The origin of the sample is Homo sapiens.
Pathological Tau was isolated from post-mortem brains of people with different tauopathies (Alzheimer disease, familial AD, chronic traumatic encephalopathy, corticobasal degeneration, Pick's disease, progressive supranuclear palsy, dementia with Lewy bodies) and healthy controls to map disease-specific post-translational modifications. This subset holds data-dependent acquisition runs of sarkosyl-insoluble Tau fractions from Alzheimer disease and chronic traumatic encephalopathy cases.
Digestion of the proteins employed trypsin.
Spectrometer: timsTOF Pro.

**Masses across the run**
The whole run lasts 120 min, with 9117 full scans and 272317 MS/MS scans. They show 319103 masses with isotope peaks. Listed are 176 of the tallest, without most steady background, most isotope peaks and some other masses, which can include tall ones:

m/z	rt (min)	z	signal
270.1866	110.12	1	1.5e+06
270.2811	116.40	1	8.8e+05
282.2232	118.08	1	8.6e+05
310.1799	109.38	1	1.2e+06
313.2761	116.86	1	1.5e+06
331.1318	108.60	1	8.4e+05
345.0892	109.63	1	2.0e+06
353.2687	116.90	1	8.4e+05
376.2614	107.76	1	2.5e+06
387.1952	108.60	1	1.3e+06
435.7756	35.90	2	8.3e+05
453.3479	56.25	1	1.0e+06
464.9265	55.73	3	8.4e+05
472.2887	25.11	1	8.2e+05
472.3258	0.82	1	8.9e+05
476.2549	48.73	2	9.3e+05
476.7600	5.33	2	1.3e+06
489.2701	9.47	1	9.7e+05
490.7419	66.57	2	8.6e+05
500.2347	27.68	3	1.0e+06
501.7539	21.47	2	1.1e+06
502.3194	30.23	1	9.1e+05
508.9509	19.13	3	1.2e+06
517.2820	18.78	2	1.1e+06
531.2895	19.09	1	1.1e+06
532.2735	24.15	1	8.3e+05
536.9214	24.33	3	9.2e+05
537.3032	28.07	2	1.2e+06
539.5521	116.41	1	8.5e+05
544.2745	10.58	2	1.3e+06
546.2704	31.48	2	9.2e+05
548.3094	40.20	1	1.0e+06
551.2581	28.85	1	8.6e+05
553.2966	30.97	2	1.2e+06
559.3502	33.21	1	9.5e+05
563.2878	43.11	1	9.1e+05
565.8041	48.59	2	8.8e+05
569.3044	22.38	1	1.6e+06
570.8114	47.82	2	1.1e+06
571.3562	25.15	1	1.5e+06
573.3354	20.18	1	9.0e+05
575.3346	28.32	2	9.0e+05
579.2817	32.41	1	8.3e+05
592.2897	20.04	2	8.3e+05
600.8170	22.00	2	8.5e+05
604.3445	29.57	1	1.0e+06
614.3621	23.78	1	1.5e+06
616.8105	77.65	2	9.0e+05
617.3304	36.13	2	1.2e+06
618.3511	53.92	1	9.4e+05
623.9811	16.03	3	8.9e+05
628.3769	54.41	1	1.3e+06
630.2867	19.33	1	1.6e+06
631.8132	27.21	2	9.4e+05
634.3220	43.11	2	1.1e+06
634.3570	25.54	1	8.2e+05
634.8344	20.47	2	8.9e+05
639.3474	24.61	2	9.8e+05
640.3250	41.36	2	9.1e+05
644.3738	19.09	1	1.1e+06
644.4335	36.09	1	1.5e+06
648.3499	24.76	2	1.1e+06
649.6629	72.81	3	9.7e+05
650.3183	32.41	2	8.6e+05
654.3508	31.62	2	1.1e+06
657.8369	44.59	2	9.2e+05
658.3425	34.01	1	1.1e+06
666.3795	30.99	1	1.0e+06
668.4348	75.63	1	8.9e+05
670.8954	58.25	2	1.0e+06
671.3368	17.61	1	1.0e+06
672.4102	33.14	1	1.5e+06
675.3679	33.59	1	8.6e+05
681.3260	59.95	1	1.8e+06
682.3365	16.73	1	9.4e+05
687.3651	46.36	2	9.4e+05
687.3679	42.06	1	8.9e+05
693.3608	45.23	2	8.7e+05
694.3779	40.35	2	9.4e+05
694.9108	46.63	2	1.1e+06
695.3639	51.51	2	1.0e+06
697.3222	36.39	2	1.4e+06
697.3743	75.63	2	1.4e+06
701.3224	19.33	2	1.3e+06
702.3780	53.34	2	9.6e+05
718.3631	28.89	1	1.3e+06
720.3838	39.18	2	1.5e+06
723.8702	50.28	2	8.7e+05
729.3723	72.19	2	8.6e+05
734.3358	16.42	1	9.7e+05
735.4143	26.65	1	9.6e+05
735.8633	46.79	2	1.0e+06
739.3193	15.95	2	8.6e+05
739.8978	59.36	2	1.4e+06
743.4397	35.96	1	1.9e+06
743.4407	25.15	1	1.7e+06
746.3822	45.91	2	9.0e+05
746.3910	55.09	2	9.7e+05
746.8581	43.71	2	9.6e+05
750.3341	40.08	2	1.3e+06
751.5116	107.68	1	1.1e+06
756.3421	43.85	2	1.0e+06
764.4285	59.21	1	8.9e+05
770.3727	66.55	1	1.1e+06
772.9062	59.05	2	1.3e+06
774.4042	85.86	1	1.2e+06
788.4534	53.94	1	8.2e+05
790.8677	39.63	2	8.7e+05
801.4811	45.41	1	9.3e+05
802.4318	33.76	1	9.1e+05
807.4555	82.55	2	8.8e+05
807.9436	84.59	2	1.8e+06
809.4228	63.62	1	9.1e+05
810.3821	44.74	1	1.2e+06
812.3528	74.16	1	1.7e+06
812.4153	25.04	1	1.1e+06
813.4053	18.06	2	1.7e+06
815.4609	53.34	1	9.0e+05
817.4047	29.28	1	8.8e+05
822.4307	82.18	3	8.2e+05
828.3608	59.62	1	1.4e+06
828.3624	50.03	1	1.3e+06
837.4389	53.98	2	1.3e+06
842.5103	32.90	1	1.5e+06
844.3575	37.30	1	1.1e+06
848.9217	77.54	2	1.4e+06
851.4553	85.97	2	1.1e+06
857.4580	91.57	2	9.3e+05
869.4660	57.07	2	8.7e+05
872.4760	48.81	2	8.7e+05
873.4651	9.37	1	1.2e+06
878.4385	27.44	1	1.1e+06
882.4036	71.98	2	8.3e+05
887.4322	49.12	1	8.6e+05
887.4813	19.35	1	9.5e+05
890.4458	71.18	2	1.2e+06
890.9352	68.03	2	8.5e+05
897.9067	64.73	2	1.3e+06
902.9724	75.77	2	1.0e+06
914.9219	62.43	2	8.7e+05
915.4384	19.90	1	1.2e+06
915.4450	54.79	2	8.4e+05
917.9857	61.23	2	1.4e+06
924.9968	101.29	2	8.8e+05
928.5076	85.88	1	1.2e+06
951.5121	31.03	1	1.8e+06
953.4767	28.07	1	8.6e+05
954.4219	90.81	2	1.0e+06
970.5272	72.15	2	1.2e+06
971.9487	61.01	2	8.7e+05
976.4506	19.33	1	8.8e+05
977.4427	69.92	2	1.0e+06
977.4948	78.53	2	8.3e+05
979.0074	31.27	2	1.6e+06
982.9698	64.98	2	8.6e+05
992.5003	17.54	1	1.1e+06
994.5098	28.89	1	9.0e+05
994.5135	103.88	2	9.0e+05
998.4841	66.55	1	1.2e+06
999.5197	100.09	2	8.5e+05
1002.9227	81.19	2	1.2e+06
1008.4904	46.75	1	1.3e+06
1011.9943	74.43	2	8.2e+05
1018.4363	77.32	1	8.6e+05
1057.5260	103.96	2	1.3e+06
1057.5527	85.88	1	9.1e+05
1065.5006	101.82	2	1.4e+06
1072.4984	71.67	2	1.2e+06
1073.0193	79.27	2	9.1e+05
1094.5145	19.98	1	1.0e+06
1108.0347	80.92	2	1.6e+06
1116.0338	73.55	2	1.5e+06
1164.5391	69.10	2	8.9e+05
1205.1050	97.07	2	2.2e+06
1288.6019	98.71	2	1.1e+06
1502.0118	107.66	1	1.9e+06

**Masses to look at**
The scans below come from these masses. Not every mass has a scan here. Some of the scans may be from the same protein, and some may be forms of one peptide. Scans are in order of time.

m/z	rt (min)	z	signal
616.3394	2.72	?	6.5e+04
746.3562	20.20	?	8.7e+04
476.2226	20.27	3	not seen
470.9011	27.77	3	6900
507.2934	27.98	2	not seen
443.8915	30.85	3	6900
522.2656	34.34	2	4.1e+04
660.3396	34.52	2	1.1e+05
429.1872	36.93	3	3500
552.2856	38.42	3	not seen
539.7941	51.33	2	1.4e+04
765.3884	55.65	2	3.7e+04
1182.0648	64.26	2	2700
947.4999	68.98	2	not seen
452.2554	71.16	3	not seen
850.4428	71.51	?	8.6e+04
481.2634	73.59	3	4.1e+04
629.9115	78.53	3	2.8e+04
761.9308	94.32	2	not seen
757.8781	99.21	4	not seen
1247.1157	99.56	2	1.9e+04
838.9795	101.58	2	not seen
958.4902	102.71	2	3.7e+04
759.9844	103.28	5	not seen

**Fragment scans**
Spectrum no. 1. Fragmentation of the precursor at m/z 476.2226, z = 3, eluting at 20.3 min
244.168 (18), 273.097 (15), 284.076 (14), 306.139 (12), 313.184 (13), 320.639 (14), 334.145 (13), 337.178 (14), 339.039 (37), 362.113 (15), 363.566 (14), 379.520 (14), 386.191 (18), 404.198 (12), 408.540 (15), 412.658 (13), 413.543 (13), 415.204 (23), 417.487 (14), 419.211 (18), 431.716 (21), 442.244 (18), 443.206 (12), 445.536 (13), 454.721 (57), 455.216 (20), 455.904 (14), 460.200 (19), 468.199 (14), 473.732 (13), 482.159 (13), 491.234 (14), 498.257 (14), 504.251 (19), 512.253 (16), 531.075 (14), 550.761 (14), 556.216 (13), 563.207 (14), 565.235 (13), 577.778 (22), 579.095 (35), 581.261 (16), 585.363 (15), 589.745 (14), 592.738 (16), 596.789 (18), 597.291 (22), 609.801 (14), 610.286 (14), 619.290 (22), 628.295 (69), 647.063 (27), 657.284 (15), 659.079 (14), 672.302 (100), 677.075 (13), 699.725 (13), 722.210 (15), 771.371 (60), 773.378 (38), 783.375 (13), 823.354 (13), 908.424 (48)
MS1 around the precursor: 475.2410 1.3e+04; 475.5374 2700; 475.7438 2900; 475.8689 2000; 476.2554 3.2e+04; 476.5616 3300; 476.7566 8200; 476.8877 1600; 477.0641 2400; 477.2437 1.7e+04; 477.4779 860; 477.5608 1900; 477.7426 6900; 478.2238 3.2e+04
Identified fragments: y3 (498.257) | y4 (672.302) | y5 (771.371) | y5^2+ (386.191) | y6 (908.424) | y6^2+ (454.721) | y7^2+ (504.251) | y8^2+ (577.778) | y9^2+ (628.295) | y9-18^2+ (619.290) | int. VC(pam)W (460.200)
Interpretation: GNTM(ox)VHVC(pam)WHR, 0.99
Source protein: FERM, ARHGEF and pleckstrin domain-containing protein 1 (FARP1, Q9Y4F1)

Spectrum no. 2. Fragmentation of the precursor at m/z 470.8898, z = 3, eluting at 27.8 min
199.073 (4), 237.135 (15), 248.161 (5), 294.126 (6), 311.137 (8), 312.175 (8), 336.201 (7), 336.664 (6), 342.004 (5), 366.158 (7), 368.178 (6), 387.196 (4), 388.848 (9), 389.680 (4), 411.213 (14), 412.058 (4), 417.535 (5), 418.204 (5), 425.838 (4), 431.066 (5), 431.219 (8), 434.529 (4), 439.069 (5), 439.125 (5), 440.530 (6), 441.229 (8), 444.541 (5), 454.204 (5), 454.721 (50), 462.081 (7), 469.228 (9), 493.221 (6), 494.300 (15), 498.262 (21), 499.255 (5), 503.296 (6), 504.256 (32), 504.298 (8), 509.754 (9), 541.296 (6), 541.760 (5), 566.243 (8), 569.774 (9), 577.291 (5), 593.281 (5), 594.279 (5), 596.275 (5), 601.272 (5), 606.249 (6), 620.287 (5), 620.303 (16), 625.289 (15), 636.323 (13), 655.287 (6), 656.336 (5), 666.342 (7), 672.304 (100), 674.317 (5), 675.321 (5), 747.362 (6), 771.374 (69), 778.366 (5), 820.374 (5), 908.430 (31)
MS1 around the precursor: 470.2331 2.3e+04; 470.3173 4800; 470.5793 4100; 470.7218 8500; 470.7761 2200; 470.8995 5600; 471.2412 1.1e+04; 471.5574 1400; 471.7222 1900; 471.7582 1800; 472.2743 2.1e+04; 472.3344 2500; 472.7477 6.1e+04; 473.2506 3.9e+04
Compared with scan 1, this peptide measures about 16.00 Da lighter. Recurring here: scan 1's y3, y4, y5, y6, y6^2+ and y7^2+. Shifted by that mass, divided by the ion's charge: scan 1's y8^2+ to 569.774, y9^2+ to 620.303.
Identified fragments: y2 (312.175) | y3 (498.262) | y4 (672.304) | y5 (771.374) | y6 (908.430) | y6^2+ (454.721) | y7^2+ (504.256) | y8^2+ (569.774) | y9^2+ (620.303) | y4-17 (655.287) | int. VH (237.135) | int. VHV (336.201) | int. MVH (368.178)
Interpretation: GNTMVHVC(pam)WHR, 0.99
Source protein: FERM, ARHGEF and pleckstrin domain-containing protein 1 (FARP1, Q9Y4F1)

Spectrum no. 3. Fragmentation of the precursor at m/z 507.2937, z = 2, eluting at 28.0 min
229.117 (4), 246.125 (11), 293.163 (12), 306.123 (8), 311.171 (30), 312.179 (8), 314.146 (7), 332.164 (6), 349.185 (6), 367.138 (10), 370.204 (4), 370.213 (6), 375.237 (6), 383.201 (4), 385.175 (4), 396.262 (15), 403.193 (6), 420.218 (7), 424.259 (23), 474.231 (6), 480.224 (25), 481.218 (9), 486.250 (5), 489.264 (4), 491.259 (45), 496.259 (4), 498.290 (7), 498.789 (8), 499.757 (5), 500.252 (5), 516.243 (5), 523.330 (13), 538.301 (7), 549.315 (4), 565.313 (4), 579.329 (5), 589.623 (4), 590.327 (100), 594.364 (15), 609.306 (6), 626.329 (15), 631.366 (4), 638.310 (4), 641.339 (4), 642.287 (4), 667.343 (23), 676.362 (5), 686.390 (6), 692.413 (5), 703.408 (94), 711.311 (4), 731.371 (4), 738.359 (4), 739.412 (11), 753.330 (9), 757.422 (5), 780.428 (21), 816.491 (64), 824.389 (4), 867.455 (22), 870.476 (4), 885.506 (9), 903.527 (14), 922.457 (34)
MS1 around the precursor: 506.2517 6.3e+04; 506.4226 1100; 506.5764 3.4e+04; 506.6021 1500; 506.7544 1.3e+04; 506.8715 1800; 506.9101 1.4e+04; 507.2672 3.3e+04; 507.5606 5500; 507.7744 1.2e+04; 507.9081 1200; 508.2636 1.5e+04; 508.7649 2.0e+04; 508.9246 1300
Identified fragments: y3 (349.185) | y4 (420.218) | y5 (491.259) | y6 (590.327) | y7 (703.408) | y8 (816.491) | y9 (885.506) | b3 (311.171) | b4 (424.259) | b5 (523.330) | b6 (594.364) | y4-17 (403.193) | y5-17 (474.231) | y7-17 (686.390) | b3-18 (293.163) | a4 (396.262) | parent-18^2+ (498.290) | parent-18^2+ 13C (498.789)
Interpretation: QS(-h2o)IIVAASSR, 0.75
Source protein: FERM, ARHGEF and pleckstrin domain-containing protein 1 (FARP1, Q9Y4F1), if the peptide is right

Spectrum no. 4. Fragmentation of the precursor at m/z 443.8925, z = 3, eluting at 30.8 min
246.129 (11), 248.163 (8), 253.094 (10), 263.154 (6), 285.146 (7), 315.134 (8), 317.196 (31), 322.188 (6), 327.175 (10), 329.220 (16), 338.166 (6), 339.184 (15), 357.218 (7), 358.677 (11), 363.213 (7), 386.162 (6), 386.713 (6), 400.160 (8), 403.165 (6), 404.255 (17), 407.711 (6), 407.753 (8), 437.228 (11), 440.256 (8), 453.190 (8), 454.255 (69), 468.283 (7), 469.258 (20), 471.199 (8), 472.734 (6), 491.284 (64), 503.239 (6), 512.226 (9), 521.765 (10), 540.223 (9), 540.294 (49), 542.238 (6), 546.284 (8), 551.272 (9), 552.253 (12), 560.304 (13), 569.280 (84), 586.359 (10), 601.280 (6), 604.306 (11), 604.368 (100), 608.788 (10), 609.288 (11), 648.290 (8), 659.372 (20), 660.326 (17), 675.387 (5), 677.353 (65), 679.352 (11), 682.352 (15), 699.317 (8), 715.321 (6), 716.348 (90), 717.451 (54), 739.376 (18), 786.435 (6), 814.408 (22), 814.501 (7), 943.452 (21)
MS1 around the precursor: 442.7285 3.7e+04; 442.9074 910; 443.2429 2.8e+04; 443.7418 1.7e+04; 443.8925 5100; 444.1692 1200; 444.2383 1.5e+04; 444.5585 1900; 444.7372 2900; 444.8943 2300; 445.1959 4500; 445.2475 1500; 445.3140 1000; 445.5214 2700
Identified fragments: y2 (322.188) | y3 (469.258) | y4 (540.294) | y5 (677.353) | y5^2+ (339.184) | y6 (814.408) | y6^2+ (407.711) | y7 (943.452) | y8^2+ (521.765) | y9^2+ (608.788) | y5-17 (660.326) | int. C(pam)VE (403.165) | int. VEHH (503.239) | int. C(pam)VEH (540.223) | y9^2+ 13C (609.288)
Interpretation: IC(pam)VEHHAFFR, 0.99
Source protein: FERM, ARHGEF and pleckstrin domain-containing protein 1 (FARP1, Q9Y4F1)
Probable co-eluting peptide: APIISGVTK (2+, m/z 443.28): y2 (248.163) | y5 (491.284) | y6 (604.368) | y7 (717.451) | y8 (814.501)

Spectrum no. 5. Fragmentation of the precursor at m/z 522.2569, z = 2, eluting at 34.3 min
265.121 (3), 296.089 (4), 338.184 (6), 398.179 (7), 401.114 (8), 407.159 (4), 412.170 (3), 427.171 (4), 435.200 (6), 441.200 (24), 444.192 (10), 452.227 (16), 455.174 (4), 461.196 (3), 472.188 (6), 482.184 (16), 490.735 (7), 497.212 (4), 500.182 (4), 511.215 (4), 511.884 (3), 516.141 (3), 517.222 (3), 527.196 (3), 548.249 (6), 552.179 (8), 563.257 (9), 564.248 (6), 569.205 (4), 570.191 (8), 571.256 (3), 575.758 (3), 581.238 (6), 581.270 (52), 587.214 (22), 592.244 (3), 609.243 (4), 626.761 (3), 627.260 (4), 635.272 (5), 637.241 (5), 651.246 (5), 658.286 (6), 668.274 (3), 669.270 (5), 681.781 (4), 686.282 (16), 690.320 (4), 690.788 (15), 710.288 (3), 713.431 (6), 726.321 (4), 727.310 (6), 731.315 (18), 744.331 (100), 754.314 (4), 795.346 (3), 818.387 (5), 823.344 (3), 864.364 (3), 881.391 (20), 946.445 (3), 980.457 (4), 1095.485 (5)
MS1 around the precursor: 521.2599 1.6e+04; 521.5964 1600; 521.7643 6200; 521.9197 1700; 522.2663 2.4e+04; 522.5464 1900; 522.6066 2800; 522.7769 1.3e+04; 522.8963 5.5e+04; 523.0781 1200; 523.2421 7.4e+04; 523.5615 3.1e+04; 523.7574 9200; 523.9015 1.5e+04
Identified fragments: y6 (690.320) | y7 (818.387) | y8 (946.445)
Interpretation: PQQDALEDK, 0.50
Source protein: FERM, ARHGEF and pleckstrin domain-containing protein 1 (FARP1, Q9Y4F1), if the peptide is right

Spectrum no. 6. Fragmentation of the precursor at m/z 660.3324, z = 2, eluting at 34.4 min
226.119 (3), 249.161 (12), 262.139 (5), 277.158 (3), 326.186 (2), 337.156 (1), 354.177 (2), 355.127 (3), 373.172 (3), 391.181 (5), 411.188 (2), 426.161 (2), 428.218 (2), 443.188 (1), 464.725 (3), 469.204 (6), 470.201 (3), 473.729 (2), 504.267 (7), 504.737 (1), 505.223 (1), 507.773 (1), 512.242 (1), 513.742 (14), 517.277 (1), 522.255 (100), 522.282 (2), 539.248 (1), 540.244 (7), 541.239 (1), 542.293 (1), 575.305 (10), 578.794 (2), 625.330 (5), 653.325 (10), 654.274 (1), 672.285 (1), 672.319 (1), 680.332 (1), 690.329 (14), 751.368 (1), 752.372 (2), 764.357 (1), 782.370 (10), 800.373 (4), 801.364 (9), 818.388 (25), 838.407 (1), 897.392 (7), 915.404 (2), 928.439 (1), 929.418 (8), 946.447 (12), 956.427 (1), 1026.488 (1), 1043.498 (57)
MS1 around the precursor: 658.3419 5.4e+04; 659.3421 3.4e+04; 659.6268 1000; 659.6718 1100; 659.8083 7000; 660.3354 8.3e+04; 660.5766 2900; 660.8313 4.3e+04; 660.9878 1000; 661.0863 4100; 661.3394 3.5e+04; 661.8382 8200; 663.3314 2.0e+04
Identified fragments: y2 (262.139) | y3 (391.181) | y4 (504.267) | y5 (575.305) | y6 (690.329) | y7 (818.388) | y8 (946.447) | y8^2+ (473.729) | y9 (1043.498) | y9^2+ (522.255) | y10^2+ (578.794) | b2 (277.158) | y3-18 (373.172) | y6-18 (672.319) | y6-17^2+ (337.156) | y7-18 (800.373) | y7-17 (801.364) | y8-18 (928.439) | y8-17 (929.418) | y8-18^2+ (464.725) | y9-17^2+ (513.742) | a2 (249.161) | int. PQ (226.119) | int. PQQ (354.177) | int. QQDA (443.188) | int. PQQD (469.204) | int. PQQDA (540.244) | int. PQQDAL (653.325)
Interpretation: YIPQQDALEDK, 0.99
Source protein: FERM, ARHGEF and pleckstrin domain-containing protein 1 (FARP1, Q9Y4F1)

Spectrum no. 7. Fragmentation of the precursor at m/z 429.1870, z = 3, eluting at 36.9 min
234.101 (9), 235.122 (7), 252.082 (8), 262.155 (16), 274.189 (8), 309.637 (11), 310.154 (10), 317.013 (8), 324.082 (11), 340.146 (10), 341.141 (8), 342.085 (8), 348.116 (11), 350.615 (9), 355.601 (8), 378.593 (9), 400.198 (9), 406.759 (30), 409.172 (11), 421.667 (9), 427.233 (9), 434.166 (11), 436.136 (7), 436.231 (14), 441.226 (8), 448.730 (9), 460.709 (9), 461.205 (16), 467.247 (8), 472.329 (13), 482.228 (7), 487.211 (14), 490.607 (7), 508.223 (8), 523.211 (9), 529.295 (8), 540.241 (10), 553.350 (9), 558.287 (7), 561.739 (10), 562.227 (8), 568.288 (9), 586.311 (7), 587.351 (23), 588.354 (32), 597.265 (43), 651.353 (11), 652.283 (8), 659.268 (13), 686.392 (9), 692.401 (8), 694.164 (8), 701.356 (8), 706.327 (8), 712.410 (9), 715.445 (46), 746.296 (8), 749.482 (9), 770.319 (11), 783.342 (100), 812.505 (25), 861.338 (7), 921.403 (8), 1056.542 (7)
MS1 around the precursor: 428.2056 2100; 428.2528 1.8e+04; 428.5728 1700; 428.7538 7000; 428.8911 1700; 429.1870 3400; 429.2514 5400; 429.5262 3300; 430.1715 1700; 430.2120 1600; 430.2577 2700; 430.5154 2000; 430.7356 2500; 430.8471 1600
Identified fragments: y2 (262.155) | y4 (540.241) | y5 (597.265) | y6 (783.342) | y7^2+ (460.709) | y9^2+ (561.739) | b6 (746.296) | y4-17 (523.211) | int. AMH (340.146)
Interpretation: YAMHWGYDSR, 0.99
Source protein: Guanine nucleotide-binding protein subunit beta-4 (GNB4, Q9HAV0)

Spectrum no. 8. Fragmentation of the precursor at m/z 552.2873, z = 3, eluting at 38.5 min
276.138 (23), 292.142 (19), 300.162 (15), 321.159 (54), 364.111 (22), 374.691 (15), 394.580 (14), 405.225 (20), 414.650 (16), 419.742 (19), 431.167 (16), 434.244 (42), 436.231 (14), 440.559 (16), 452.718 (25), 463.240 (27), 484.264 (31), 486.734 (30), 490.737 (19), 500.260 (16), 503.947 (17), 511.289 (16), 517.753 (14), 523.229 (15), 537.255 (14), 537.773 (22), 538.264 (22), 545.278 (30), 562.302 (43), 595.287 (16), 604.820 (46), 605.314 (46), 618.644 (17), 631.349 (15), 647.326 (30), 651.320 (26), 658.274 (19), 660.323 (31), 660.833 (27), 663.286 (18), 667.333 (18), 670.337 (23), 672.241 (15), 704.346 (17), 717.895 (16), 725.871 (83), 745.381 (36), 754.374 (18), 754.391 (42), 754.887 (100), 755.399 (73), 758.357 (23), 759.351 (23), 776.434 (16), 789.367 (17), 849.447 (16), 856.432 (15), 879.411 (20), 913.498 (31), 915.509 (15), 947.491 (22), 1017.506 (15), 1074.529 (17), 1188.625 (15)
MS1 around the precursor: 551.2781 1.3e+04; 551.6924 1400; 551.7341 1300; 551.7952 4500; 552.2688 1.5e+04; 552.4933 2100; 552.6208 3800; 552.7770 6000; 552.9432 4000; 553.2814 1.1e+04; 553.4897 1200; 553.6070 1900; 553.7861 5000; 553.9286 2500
Identified fragments: y2 (321.159) | y3 (434.244) | y4 (562.302) | y6 (776.434) | y7 (913.498) | y10^2+ (604.820) | y12^2+ (725.871) | y13^2+ (754.391) | b8 (879.411) | b9^2+ (490.737) | y4-17 (545.278) | y11-18^2+ (660.323) | y11-17^2+ (660.833) | y13-18^2+ (745.381) | b10-18^2+ (538.264)
Interpretation: FGLESHAHTIQIC(pam)K, 0.99
Source protein: ATP-binding cassette sub-family F member 1 (ABCF1, Q8NE71)

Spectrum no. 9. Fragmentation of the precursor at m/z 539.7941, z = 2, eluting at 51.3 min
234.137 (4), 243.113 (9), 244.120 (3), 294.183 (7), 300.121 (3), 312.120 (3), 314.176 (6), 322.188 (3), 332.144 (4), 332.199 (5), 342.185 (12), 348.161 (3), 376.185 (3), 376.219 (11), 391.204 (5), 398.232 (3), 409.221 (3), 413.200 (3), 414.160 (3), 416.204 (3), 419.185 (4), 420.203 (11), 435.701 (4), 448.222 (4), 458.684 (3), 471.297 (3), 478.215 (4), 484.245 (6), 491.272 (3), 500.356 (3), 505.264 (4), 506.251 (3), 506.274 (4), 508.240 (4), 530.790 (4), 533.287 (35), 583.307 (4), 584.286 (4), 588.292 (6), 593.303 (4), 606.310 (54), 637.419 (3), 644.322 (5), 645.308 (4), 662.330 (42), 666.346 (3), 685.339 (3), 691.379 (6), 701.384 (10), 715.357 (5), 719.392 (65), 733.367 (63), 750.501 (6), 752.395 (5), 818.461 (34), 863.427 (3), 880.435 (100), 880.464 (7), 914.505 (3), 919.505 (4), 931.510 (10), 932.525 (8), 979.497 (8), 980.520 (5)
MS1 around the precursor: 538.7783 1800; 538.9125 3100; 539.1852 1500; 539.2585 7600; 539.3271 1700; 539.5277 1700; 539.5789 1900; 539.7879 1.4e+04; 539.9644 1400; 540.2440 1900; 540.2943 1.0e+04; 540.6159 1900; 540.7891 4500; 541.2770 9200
Identified fragments: y3 (420.203) | y4 (533.287) | y5 (662.330) | y6 (733.367) | y7 (880.435) | y8 (979.497) | y5-18 (644.322) | y5-17 (645.308) | y6-18 (715.357) | parent-18^2+ (530.790)
Interpretation: VVFAELAC(pam)R, 0.99
Source protein: ATP-binding cassette sub-family F member 1 (ABCF1, Q8NE71)

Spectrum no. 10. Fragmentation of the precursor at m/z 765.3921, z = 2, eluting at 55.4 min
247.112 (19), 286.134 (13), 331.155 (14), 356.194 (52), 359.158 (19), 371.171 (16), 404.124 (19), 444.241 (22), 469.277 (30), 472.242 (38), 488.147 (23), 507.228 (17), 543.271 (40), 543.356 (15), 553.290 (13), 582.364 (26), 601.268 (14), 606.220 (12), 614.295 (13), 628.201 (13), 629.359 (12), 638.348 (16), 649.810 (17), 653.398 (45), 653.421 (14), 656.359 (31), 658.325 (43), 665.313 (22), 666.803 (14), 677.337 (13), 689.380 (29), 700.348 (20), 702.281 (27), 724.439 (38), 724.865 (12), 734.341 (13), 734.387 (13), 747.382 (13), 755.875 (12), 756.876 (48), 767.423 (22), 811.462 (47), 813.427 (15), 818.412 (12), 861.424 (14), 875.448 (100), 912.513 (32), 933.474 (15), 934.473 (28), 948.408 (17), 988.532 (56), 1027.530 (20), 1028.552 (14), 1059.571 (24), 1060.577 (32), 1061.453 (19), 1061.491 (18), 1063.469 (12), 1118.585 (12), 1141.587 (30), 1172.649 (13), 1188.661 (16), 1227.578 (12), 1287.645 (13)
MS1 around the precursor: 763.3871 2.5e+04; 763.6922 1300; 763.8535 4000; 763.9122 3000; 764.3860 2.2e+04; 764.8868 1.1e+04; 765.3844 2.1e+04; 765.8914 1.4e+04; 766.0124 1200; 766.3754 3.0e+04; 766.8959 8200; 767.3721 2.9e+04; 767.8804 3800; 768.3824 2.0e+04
Identified fragments: y3 (356.194) | y4 (469.277) | y5 (582.364) | y6 (653.398) | y7 (724.439) | y8 (811.462) | y9 (912.513) | y10 (1027.530) | y11 (1141.587) | y12^2+ (658.325) | b9 (948.408) | b10 (1061.491) | b12 (1287.645) | y12-17^2+ (649.810) | b3-18 (371.171) | b6-17 (702.281) | parent-17^2+ (756.876) | int. C(pam)ND (404.124)
Interpretation: LTC(pam)NDTSAALLISH, 0.99
Source protein: FERM, ARHGEF and pleckstrin domain-containing protein 1 (FARP1, Q9Y4F1)

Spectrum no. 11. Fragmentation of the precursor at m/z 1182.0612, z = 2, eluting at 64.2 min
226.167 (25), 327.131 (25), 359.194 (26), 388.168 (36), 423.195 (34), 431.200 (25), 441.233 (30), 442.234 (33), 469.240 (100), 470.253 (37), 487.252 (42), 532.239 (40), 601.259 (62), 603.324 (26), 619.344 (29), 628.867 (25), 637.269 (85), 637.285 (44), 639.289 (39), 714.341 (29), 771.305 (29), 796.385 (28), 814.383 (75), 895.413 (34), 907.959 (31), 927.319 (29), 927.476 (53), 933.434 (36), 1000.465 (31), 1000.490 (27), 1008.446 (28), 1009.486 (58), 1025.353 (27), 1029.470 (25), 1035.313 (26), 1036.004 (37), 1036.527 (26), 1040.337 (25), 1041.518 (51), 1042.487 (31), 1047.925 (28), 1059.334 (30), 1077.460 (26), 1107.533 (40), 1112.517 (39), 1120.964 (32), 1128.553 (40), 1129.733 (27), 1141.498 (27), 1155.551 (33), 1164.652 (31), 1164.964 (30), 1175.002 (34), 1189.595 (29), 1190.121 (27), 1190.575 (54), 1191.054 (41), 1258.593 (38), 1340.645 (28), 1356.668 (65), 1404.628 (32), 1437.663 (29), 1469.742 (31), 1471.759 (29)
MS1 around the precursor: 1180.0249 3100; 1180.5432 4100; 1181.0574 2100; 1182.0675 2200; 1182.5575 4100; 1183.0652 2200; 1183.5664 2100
Identified fragments: y6 (637.285) | b4 (359.194) | b5 (487.252) | b8 (814.383) | b9 (927.476) | b10 (1041.518) | b11 (1128.553) | b13 (1356.668) | b14 (1469.742) | y5-18 (532.239) | b5-18 (469.240) | b8-18 (796.385) | int. PTEL (441.233)
Interpretation: SLASQPTELNSEVLEQSQQSTS, 0.90
Source protein: FERM, ARHGEF and pleckstrin domain-containing protein 1 (FARP1, Q9Y4F1)

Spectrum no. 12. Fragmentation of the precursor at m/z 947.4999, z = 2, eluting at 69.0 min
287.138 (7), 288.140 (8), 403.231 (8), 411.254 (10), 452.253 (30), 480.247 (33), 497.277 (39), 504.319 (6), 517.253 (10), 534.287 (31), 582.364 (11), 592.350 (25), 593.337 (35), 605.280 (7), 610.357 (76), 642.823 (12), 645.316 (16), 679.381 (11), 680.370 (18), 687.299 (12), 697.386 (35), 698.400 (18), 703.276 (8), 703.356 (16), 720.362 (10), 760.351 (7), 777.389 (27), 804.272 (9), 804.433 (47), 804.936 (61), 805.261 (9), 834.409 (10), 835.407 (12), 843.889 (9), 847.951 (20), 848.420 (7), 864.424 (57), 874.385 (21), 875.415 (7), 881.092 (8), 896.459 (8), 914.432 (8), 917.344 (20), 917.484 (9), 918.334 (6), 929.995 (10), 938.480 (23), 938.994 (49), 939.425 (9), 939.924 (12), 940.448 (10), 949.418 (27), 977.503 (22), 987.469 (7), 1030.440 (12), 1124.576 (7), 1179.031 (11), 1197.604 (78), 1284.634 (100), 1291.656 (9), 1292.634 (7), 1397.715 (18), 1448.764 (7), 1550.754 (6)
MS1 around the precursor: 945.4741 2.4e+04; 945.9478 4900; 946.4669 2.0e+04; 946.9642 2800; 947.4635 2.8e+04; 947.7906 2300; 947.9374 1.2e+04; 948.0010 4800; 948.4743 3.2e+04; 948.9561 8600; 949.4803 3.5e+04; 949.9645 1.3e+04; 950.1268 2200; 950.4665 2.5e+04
Identified fragments: y4 (517.253) | y5 (645.316) | y6 (760.351) | y7 (874.385) | y8 (987.469) | y10 (1197.604) | y11 (1284.634) | y11^2+ (642.823) | y12 (1397.715) | y14^2+ (804.433) | y15^2+ (847.951) | b3 (287.138) | b5 (497.277) | b6 (610.357) | b7 (697.386) | b14 (1448.764) | b5-17 (480.247) | b6-18 (592.350) | b6-17 (593.337) | b7-18 (679.381) | b7-17 (680.370) | a6 (582.364) | parent-18^2+ (938.480) | parent-17^2+ (938.994) | y14^2+ 13C (804.936)
Interpretation: QASPLISPLLNDQAC(pam)PR, 0.99
Source protein: FERM, ARHGEF and pleckstrin domain-containing protein 1 (FARP1, Q9Y4F1)

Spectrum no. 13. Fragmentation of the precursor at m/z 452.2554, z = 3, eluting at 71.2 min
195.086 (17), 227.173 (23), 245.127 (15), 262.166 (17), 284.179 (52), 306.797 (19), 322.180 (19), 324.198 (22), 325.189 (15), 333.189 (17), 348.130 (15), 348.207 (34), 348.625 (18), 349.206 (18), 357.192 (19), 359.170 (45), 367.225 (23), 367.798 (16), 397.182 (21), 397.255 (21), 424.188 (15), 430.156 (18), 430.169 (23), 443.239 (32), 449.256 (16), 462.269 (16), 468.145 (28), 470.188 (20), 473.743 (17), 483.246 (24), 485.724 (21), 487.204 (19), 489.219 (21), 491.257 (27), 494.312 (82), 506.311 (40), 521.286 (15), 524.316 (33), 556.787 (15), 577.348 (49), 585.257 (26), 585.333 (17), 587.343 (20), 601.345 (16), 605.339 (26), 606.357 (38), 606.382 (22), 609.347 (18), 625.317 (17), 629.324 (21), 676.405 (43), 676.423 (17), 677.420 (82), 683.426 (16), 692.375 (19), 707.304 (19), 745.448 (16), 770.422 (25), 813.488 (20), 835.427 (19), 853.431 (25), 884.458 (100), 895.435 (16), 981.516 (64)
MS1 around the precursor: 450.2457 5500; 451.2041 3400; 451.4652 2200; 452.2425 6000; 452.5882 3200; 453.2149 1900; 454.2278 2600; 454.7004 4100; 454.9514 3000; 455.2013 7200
Identified fragments: y3 (397.255) | y4 (494.312) | y6 (770.422) | y7 (884.458) | y8 (981.516) | y8^2+ (491.257) | b2 (227.173) | b5 (585.333) | y5-18 (605.339) | int. FPN (359.170)
Interpretation: LIFPNFEPLHK, 0.99
Source protein: FERM, ARHGEF and pleckstrin domain-containing protein 1 (FARP1, Q9Y4F1)

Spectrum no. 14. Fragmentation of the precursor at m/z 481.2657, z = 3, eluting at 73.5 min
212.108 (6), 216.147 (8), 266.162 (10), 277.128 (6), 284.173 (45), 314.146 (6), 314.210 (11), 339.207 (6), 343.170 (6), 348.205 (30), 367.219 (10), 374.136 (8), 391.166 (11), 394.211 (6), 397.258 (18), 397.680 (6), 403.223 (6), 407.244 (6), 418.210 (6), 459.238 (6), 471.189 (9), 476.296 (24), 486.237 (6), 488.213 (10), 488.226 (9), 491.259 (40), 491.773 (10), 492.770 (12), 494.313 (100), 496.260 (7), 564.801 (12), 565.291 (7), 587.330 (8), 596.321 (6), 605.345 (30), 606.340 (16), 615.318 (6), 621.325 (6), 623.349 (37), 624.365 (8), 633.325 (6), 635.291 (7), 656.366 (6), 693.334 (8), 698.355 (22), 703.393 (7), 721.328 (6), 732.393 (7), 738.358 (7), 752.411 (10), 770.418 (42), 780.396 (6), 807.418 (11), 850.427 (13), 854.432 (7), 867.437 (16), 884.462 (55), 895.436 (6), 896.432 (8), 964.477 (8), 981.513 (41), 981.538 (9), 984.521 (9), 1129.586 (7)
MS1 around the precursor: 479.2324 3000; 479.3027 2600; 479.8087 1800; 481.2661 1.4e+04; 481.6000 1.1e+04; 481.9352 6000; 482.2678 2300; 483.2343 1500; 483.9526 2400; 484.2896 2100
Relative to scan 13, this peptide measures about 87.03 Da heavier. The peaks in common include that scan's y3, y4, y6, y7, y8 and y8^2+. Moved by the same mass: scan 13's b2 to 314.210 (b3 here).
Identified fragments: y2 (284.173) | y3 (397.258) | y4 (494.313) | y5 (623.349) | y6 (770.418) | y7 (884.462) | y8 (981.513) | y8^2+ (491.259) | y9^2+ (564.801) | y10^2+ (621.325) | b3 (314.210) | y2-18 (266.162) | y4-18 (476.296) | y5-18 (605.345) | y6-18 (752.411) | y7-17 (867.437) | y8-17 (964.477) | int. PLH (348.205) | int. PNFE (488.213) | int. PNFEPL (698.355)
Interpretation: SLIFPNFEPLHK, 0.99
Source protein: FERM, ARHGEF and pleckstrin domain-containing protein 1 (FARP1, Q9Y4F1)

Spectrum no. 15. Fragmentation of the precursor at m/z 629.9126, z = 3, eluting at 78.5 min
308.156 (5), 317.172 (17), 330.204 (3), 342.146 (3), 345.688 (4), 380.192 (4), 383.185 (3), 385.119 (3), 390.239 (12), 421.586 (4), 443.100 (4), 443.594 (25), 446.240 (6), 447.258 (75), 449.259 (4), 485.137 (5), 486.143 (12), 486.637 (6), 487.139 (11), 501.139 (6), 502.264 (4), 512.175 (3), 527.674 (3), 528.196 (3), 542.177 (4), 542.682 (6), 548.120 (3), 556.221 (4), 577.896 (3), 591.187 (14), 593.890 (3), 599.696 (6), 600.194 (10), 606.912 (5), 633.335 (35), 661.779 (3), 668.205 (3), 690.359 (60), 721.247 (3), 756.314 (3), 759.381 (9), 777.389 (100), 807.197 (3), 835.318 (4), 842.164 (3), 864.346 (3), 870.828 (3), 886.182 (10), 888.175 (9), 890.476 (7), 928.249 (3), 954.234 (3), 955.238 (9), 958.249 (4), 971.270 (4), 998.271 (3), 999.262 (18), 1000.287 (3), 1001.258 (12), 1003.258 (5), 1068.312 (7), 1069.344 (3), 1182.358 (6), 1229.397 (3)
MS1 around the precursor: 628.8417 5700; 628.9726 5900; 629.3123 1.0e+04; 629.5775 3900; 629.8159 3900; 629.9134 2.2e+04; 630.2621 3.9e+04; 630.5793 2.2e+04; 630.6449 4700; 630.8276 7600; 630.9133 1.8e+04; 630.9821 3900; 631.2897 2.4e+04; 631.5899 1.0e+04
Identified fragments: y6 (690.359) | y7 (777.389) | y7-18 (759.381) | y7-18^2+ (380.192)
Interpretation: MDGSM(ox)PSEMESSRNDAK, 0.25; else MDGSMPSEM(ox)ESSRNDAK, 0.20; else M(ox)DGSMPSEMESSRNDAK, 0.10
The peaks do not settle the modification site.
Source protein: cTAGE family member 15 (CTAGE15, A4D2H0) (or a close relative), if the peptide is right

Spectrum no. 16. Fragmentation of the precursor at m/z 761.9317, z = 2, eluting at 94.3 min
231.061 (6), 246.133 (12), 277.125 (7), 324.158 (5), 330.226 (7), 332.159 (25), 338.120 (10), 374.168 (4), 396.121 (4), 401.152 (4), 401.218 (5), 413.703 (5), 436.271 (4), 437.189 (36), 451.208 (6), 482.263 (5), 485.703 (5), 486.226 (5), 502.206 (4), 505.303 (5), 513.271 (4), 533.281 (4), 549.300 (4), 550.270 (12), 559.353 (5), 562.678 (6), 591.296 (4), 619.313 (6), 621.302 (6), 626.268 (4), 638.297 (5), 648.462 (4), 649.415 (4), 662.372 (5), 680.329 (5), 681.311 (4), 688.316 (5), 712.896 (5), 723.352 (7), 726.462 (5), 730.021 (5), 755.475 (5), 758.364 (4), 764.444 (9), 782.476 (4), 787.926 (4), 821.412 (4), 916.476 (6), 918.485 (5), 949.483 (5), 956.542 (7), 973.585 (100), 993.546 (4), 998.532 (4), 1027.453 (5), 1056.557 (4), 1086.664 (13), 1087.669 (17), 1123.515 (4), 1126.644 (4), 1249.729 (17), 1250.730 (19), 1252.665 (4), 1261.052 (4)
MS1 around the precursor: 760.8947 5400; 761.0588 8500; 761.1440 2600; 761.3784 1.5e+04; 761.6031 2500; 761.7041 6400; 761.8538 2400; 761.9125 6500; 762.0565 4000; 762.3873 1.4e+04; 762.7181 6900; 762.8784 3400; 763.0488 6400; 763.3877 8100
Identified fragments: y5 (649.415) | y8 (973.585) | y9 (1086.664) | y10 (1249.729) | b3 (437.189) | b4 (550.270) | y8-17 (956.542) | y9 13C (1087.669) | y10 13C (1250.730)
Interpretation: VC(pam)YLPLNTFLLR, 0.65
Source protein: FERM, ARHGEF and pleckstrin domain-containing protein 1 (FARP1, Q9Y4F1), if the peptide is right

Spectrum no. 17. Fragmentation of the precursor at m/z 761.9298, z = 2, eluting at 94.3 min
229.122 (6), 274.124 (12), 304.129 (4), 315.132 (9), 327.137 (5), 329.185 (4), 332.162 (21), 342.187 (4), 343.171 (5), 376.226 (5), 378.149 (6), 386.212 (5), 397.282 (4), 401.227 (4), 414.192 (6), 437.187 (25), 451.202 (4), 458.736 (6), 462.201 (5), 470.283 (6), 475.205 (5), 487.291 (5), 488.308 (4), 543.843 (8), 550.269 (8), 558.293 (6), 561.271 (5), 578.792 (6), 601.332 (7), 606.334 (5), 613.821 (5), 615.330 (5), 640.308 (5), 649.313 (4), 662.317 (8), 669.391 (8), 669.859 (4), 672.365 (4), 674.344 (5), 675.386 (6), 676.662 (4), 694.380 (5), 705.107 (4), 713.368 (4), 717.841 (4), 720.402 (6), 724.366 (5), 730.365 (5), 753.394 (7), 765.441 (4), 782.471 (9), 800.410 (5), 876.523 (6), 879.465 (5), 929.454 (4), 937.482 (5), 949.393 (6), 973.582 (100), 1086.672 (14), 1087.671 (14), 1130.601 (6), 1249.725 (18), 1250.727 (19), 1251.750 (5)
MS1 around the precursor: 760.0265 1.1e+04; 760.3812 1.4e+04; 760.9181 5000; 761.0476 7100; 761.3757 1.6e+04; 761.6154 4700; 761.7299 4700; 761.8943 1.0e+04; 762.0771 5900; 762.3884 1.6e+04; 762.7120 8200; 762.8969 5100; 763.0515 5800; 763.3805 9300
Identified fragments: y7 (876.523) | y8 (973.582) | y8^2+ (487.291) | y9 (1086.672) | y9^2+ (543.843) | y10 (1249.725) | b2 (274.124) | b3 (437.187) | b4 (550.269) | int. C(pam)YL (451.202) | y9 13C (1087.671) | y10 13C (1250.727)
Interpretation: VC(pam)YLPLNTFLLR, 0.65
Source protein: FERM, ARHGEF and pleckstrin domain-containing protein 1 (FARP1, Q9Y4F1), if the peptide is right

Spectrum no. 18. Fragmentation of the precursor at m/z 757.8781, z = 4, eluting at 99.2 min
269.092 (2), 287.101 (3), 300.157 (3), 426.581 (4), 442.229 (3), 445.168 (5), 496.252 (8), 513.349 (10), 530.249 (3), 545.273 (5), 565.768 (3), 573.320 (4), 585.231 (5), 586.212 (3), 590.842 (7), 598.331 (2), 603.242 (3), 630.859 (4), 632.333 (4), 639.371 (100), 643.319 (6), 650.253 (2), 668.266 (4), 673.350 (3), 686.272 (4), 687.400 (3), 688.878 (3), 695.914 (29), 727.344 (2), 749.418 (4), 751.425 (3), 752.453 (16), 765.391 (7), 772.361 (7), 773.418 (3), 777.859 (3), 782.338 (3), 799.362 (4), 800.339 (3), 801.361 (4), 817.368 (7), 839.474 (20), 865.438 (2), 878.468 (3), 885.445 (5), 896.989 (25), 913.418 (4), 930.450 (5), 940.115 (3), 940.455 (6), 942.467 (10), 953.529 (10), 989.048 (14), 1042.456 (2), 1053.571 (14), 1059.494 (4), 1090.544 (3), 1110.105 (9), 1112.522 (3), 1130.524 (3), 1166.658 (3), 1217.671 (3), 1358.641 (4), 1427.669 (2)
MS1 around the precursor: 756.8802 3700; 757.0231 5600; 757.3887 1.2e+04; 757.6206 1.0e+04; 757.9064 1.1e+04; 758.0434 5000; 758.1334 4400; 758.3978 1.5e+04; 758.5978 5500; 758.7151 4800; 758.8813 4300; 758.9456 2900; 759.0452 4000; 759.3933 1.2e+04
Identified fragments: y4 (496.252) | y5 (643.319) | y6 (772.361) | y7 (885.445) | y8 (942.467) | y9^2+ (545.273) | y16^2+ (940.455) | b11^2+ (632.333) | b12^2+ (688.878)
Interpretation: VLLDAVC(pam)NHLNLVEGDYFGLEFPDHK, 0.90
Source protein: FERM, ARHGEF and pleckstrin domain-containing protein 1 (FARP1, Q9Y4F1)

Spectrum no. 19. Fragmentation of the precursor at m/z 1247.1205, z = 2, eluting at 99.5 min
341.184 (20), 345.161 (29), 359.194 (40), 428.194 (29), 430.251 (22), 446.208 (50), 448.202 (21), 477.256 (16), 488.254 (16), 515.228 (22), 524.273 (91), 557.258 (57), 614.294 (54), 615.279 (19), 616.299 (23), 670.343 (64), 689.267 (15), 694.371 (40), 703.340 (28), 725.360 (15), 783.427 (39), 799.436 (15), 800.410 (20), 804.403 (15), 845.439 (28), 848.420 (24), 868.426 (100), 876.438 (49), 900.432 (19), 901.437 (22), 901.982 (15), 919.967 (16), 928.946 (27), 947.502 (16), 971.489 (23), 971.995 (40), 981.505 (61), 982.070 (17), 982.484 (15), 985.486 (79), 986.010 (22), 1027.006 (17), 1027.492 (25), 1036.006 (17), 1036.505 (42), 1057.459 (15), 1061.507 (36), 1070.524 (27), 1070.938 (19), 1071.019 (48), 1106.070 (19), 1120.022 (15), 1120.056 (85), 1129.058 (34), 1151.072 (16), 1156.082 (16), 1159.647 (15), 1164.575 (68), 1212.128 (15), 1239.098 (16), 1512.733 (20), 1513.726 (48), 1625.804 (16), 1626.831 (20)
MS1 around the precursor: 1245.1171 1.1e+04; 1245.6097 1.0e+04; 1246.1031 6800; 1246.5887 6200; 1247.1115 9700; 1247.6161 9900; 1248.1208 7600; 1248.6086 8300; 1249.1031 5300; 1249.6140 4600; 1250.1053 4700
Identified fragments: y5 (524.273) | y7 (694.371) | y8 (868.426) | y9 (981.505) | b5 (557.258) | b6 (670.343) | b7 (783.427) | b13 (1512.733) | b14 (1625.804) | b15^2+ (900.432) | b16^2+ (928.946) | b17^2+ (985.486) | b18^2+ (1036.006) | b20^2+ (1129.058) | b21^2+ (1164.575) | b14-18^2+ (804.403) | b18-18^2+ (1027.006) | b18-17^2+ (1027.492) | b19-18^2+ (1070.524) | b19-17^2+ (1071.019) | b20-18^2+ (1120.056) | b21-17^2+ (1156.082) | int. IC(pam)G (345.161) | int. GITS (359.194) | int. C(pam)GIT (446.208)
Interpretation: ADQELLLYSHDNIIC(pam)GITSVAF, 0.99
Source protein: Guanine nucleotide-binding protein subunit beta-4 (GNB4, Q9HAV0)

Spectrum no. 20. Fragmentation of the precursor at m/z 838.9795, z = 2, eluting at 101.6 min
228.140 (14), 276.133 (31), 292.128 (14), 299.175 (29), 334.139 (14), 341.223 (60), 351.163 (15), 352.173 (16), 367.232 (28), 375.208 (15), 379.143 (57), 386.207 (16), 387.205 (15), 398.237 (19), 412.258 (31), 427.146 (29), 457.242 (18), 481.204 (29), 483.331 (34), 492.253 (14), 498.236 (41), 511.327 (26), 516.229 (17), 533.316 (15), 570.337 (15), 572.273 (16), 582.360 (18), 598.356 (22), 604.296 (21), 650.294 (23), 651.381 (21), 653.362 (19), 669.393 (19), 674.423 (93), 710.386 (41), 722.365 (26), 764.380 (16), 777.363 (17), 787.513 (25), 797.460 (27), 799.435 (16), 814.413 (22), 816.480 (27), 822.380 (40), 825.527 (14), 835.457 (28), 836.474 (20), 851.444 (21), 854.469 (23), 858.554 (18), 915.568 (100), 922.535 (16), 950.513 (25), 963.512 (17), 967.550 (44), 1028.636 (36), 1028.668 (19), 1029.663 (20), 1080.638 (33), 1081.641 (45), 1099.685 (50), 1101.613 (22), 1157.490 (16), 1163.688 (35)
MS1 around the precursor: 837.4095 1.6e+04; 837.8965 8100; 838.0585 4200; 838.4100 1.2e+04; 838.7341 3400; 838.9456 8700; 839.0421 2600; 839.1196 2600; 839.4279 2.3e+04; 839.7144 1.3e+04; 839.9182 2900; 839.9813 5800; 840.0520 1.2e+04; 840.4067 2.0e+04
Identified fragments: y3 (351.163) | y4 (498.236) | y6 (710.386) | b3 (341.223) | b4 (412.258) | b5 (511.327) | b6 (582.360) | b8 (797.460) | b9 (854.469) | b10 (967.550) | b11 (1080.638) | y3-17 (334.139) | y4-17 (481.204) | y9-18 (963.512) | b9-18 (836.474) | b10-17 (950.513) | a5 (483.331) | int. NLAV (398.237)
Interpretation: INLAVANTGILVFQGF, 0.99
Source protein: FERM, ARHGEF and pleckstrin domain-containing protein 1 (FARP1, Q9Y4F1)

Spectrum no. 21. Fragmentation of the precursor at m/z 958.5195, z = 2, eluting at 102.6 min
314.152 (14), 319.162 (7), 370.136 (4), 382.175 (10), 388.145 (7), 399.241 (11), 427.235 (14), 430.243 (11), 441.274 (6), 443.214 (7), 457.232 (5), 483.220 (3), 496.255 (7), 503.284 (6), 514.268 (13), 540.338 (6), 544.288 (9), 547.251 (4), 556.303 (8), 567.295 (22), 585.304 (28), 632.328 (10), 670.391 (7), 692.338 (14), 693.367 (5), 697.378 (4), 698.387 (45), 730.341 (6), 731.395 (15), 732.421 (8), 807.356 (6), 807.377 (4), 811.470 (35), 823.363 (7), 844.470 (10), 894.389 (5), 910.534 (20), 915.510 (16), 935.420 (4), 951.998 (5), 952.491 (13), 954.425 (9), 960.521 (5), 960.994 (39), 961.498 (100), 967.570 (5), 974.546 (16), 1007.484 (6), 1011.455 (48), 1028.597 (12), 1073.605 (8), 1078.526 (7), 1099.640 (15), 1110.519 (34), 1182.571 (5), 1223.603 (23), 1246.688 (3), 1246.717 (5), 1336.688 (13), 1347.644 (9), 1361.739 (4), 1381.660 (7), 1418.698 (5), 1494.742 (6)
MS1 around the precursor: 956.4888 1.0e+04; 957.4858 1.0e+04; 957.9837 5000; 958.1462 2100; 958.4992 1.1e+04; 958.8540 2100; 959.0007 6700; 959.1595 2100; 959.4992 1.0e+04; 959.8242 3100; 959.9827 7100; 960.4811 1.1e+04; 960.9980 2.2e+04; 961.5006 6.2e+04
Identified fragments: y6 (732.421) | y8 (974.546) | y9 (1073.605) | b4 (443.214) | b5 (556.303) | b6 (730.341)
Interpretation: VVDELC(pam)LVELTEEILK, 0.90
Source protein: Rap guanine nucleotide exchange factor 1 (RAPGEF1, Q13905)

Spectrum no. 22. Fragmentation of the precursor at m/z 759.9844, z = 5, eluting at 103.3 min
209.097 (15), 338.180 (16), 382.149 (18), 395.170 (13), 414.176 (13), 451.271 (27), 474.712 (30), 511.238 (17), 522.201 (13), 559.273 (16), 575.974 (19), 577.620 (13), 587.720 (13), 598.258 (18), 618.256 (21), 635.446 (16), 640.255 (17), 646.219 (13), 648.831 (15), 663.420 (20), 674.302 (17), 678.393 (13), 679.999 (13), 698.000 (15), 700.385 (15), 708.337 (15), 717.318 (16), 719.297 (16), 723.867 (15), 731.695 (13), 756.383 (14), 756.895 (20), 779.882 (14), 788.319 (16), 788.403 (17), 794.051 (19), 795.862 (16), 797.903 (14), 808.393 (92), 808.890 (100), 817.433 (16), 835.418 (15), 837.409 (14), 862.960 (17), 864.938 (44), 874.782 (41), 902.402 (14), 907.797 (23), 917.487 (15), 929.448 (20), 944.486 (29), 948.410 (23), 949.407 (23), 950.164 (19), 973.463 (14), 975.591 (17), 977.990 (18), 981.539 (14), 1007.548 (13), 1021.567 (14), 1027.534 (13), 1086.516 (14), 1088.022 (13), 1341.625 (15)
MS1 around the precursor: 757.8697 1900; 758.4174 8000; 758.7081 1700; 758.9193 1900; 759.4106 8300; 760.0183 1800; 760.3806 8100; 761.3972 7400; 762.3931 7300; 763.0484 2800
Identified fragments: y8 (981.539) | y11^2+ (648.831) | y13^2+ (779.882) | y14^2+ (808.393) | y15^2+ (864.938) | y16^2+ (929.448) | y19^2+ (1086.516) | y23^3+ (874.782) | y25^3+ (950.164) | b5 (618.256) | b6 (719.297) | b9 (948.410) | b14^2+ (756.383) | y4-17 (451.271) | b7-18 (788.319) | b17-18^2+ (917.487) | int. ISH (338.180) | y14^2+ 13C (808.890) | b9 13C (949.407)
Interpretation: LTC(pam)NDTSAALLISHIVQSEIGDFDEALDREHLAK, 0.90
Source protein: FERM, ARHGEF and pleckstrin domain-containing protein 1 (FARP1, Q9Y4F1)

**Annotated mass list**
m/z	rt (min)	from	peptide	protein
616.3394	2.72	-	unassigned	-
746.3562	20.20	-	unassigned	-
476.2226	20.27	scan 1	GNTM(ox)VHVC(pam)WHR	FARP1
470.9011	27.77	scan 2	GNTMVHVC(pam)WHR	FARP1
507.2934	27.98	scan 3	QS(-h2o)IIVAASSR (uncertain)	FARP1, if the peptide is right
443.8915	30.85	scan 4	IC(pam)VEHHAFFR	FARP1
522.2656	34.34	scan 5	PQQDALEDK (uncertain)	FARP1, if the peptide is right
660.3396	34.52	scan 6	YIPQQDALEDK	FARP1
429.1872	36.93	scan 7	YAMHWGYDSR	GNB4
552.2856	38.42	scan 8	FGLESHAHTIQIC(pam)K	ABCF1
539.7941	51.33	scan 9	VVFAELAC(pam)R	ABCF1
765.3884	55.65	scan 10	LTC(pam)NDTSAALLISH	FARP1
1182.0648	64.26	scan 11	SLASQPTELNSEVLEQSQQSTS	FARP1
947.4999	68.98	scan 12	QASPLISPLLNDQAC(pam)PR	FARP1
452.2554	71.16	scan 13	LIFPNFEPLHK	FARP1
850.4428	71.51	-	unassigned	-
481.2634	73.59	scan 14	SLIFPNFEPLHK	FARP1
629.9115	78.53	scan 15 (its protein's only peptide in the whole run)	MDGSM(ox)PSEMESSRNDAK (only a guess)	CTAGE15 (or a close relative), if the peptide is right (rests on one peptide)
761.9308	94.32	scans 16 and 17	VC(pam)YLPLNTFLLR (uncertain)	FARP1, if the peptide is right
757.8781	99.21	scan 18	VLLDAVC(pam)NHLNLVEGDYFGLEFPDHK	FARP1
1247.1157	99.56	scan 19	ADQELLLYSHDNIIC(pam)GITSVAF	GNB4
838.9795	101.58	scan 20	INLAVANTGILVFQGF	FARP1
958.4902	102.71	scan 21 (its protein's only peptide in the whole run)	VVDELC(pam)LVELTEEILK	RAPGEF1 (rests on one peptide)
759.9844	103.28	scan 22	LTC(pam)NDTSAALLISHIVQSEIGDFDEALDREHLAK	FARP1

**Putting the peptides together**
- Scans 1, 2, 4, 6, 10, 11, 12, 13, 14, 18, 20 and 22: 11 peptides of FERM, ARHGEF and pleckstrin domain-containing protein 1 (FARP1, Q9Y4F1). These scans cover residues 64-89, 149-182, 185-195, 240-255, 308-317, 373-394, 508-524, 582-593 and 908-918 of its 1045 residues. Scans 3, 5, 16 and 17 may belong here too.
- Scans 7 and 19: 2 peptides of Guanine nucleotide-binding protein subunit beta-4 (GNB4, Q9HAV0). These scans cover residues 59-68 and 257-278 of its 340 residues.
- Scans 8 and 9: 2 peptides of ATP-binding cassette sub-family F member 1 (ABCF1, Q8NE71). These scans cover residues 729-742 and 751-759 of its 845 residues.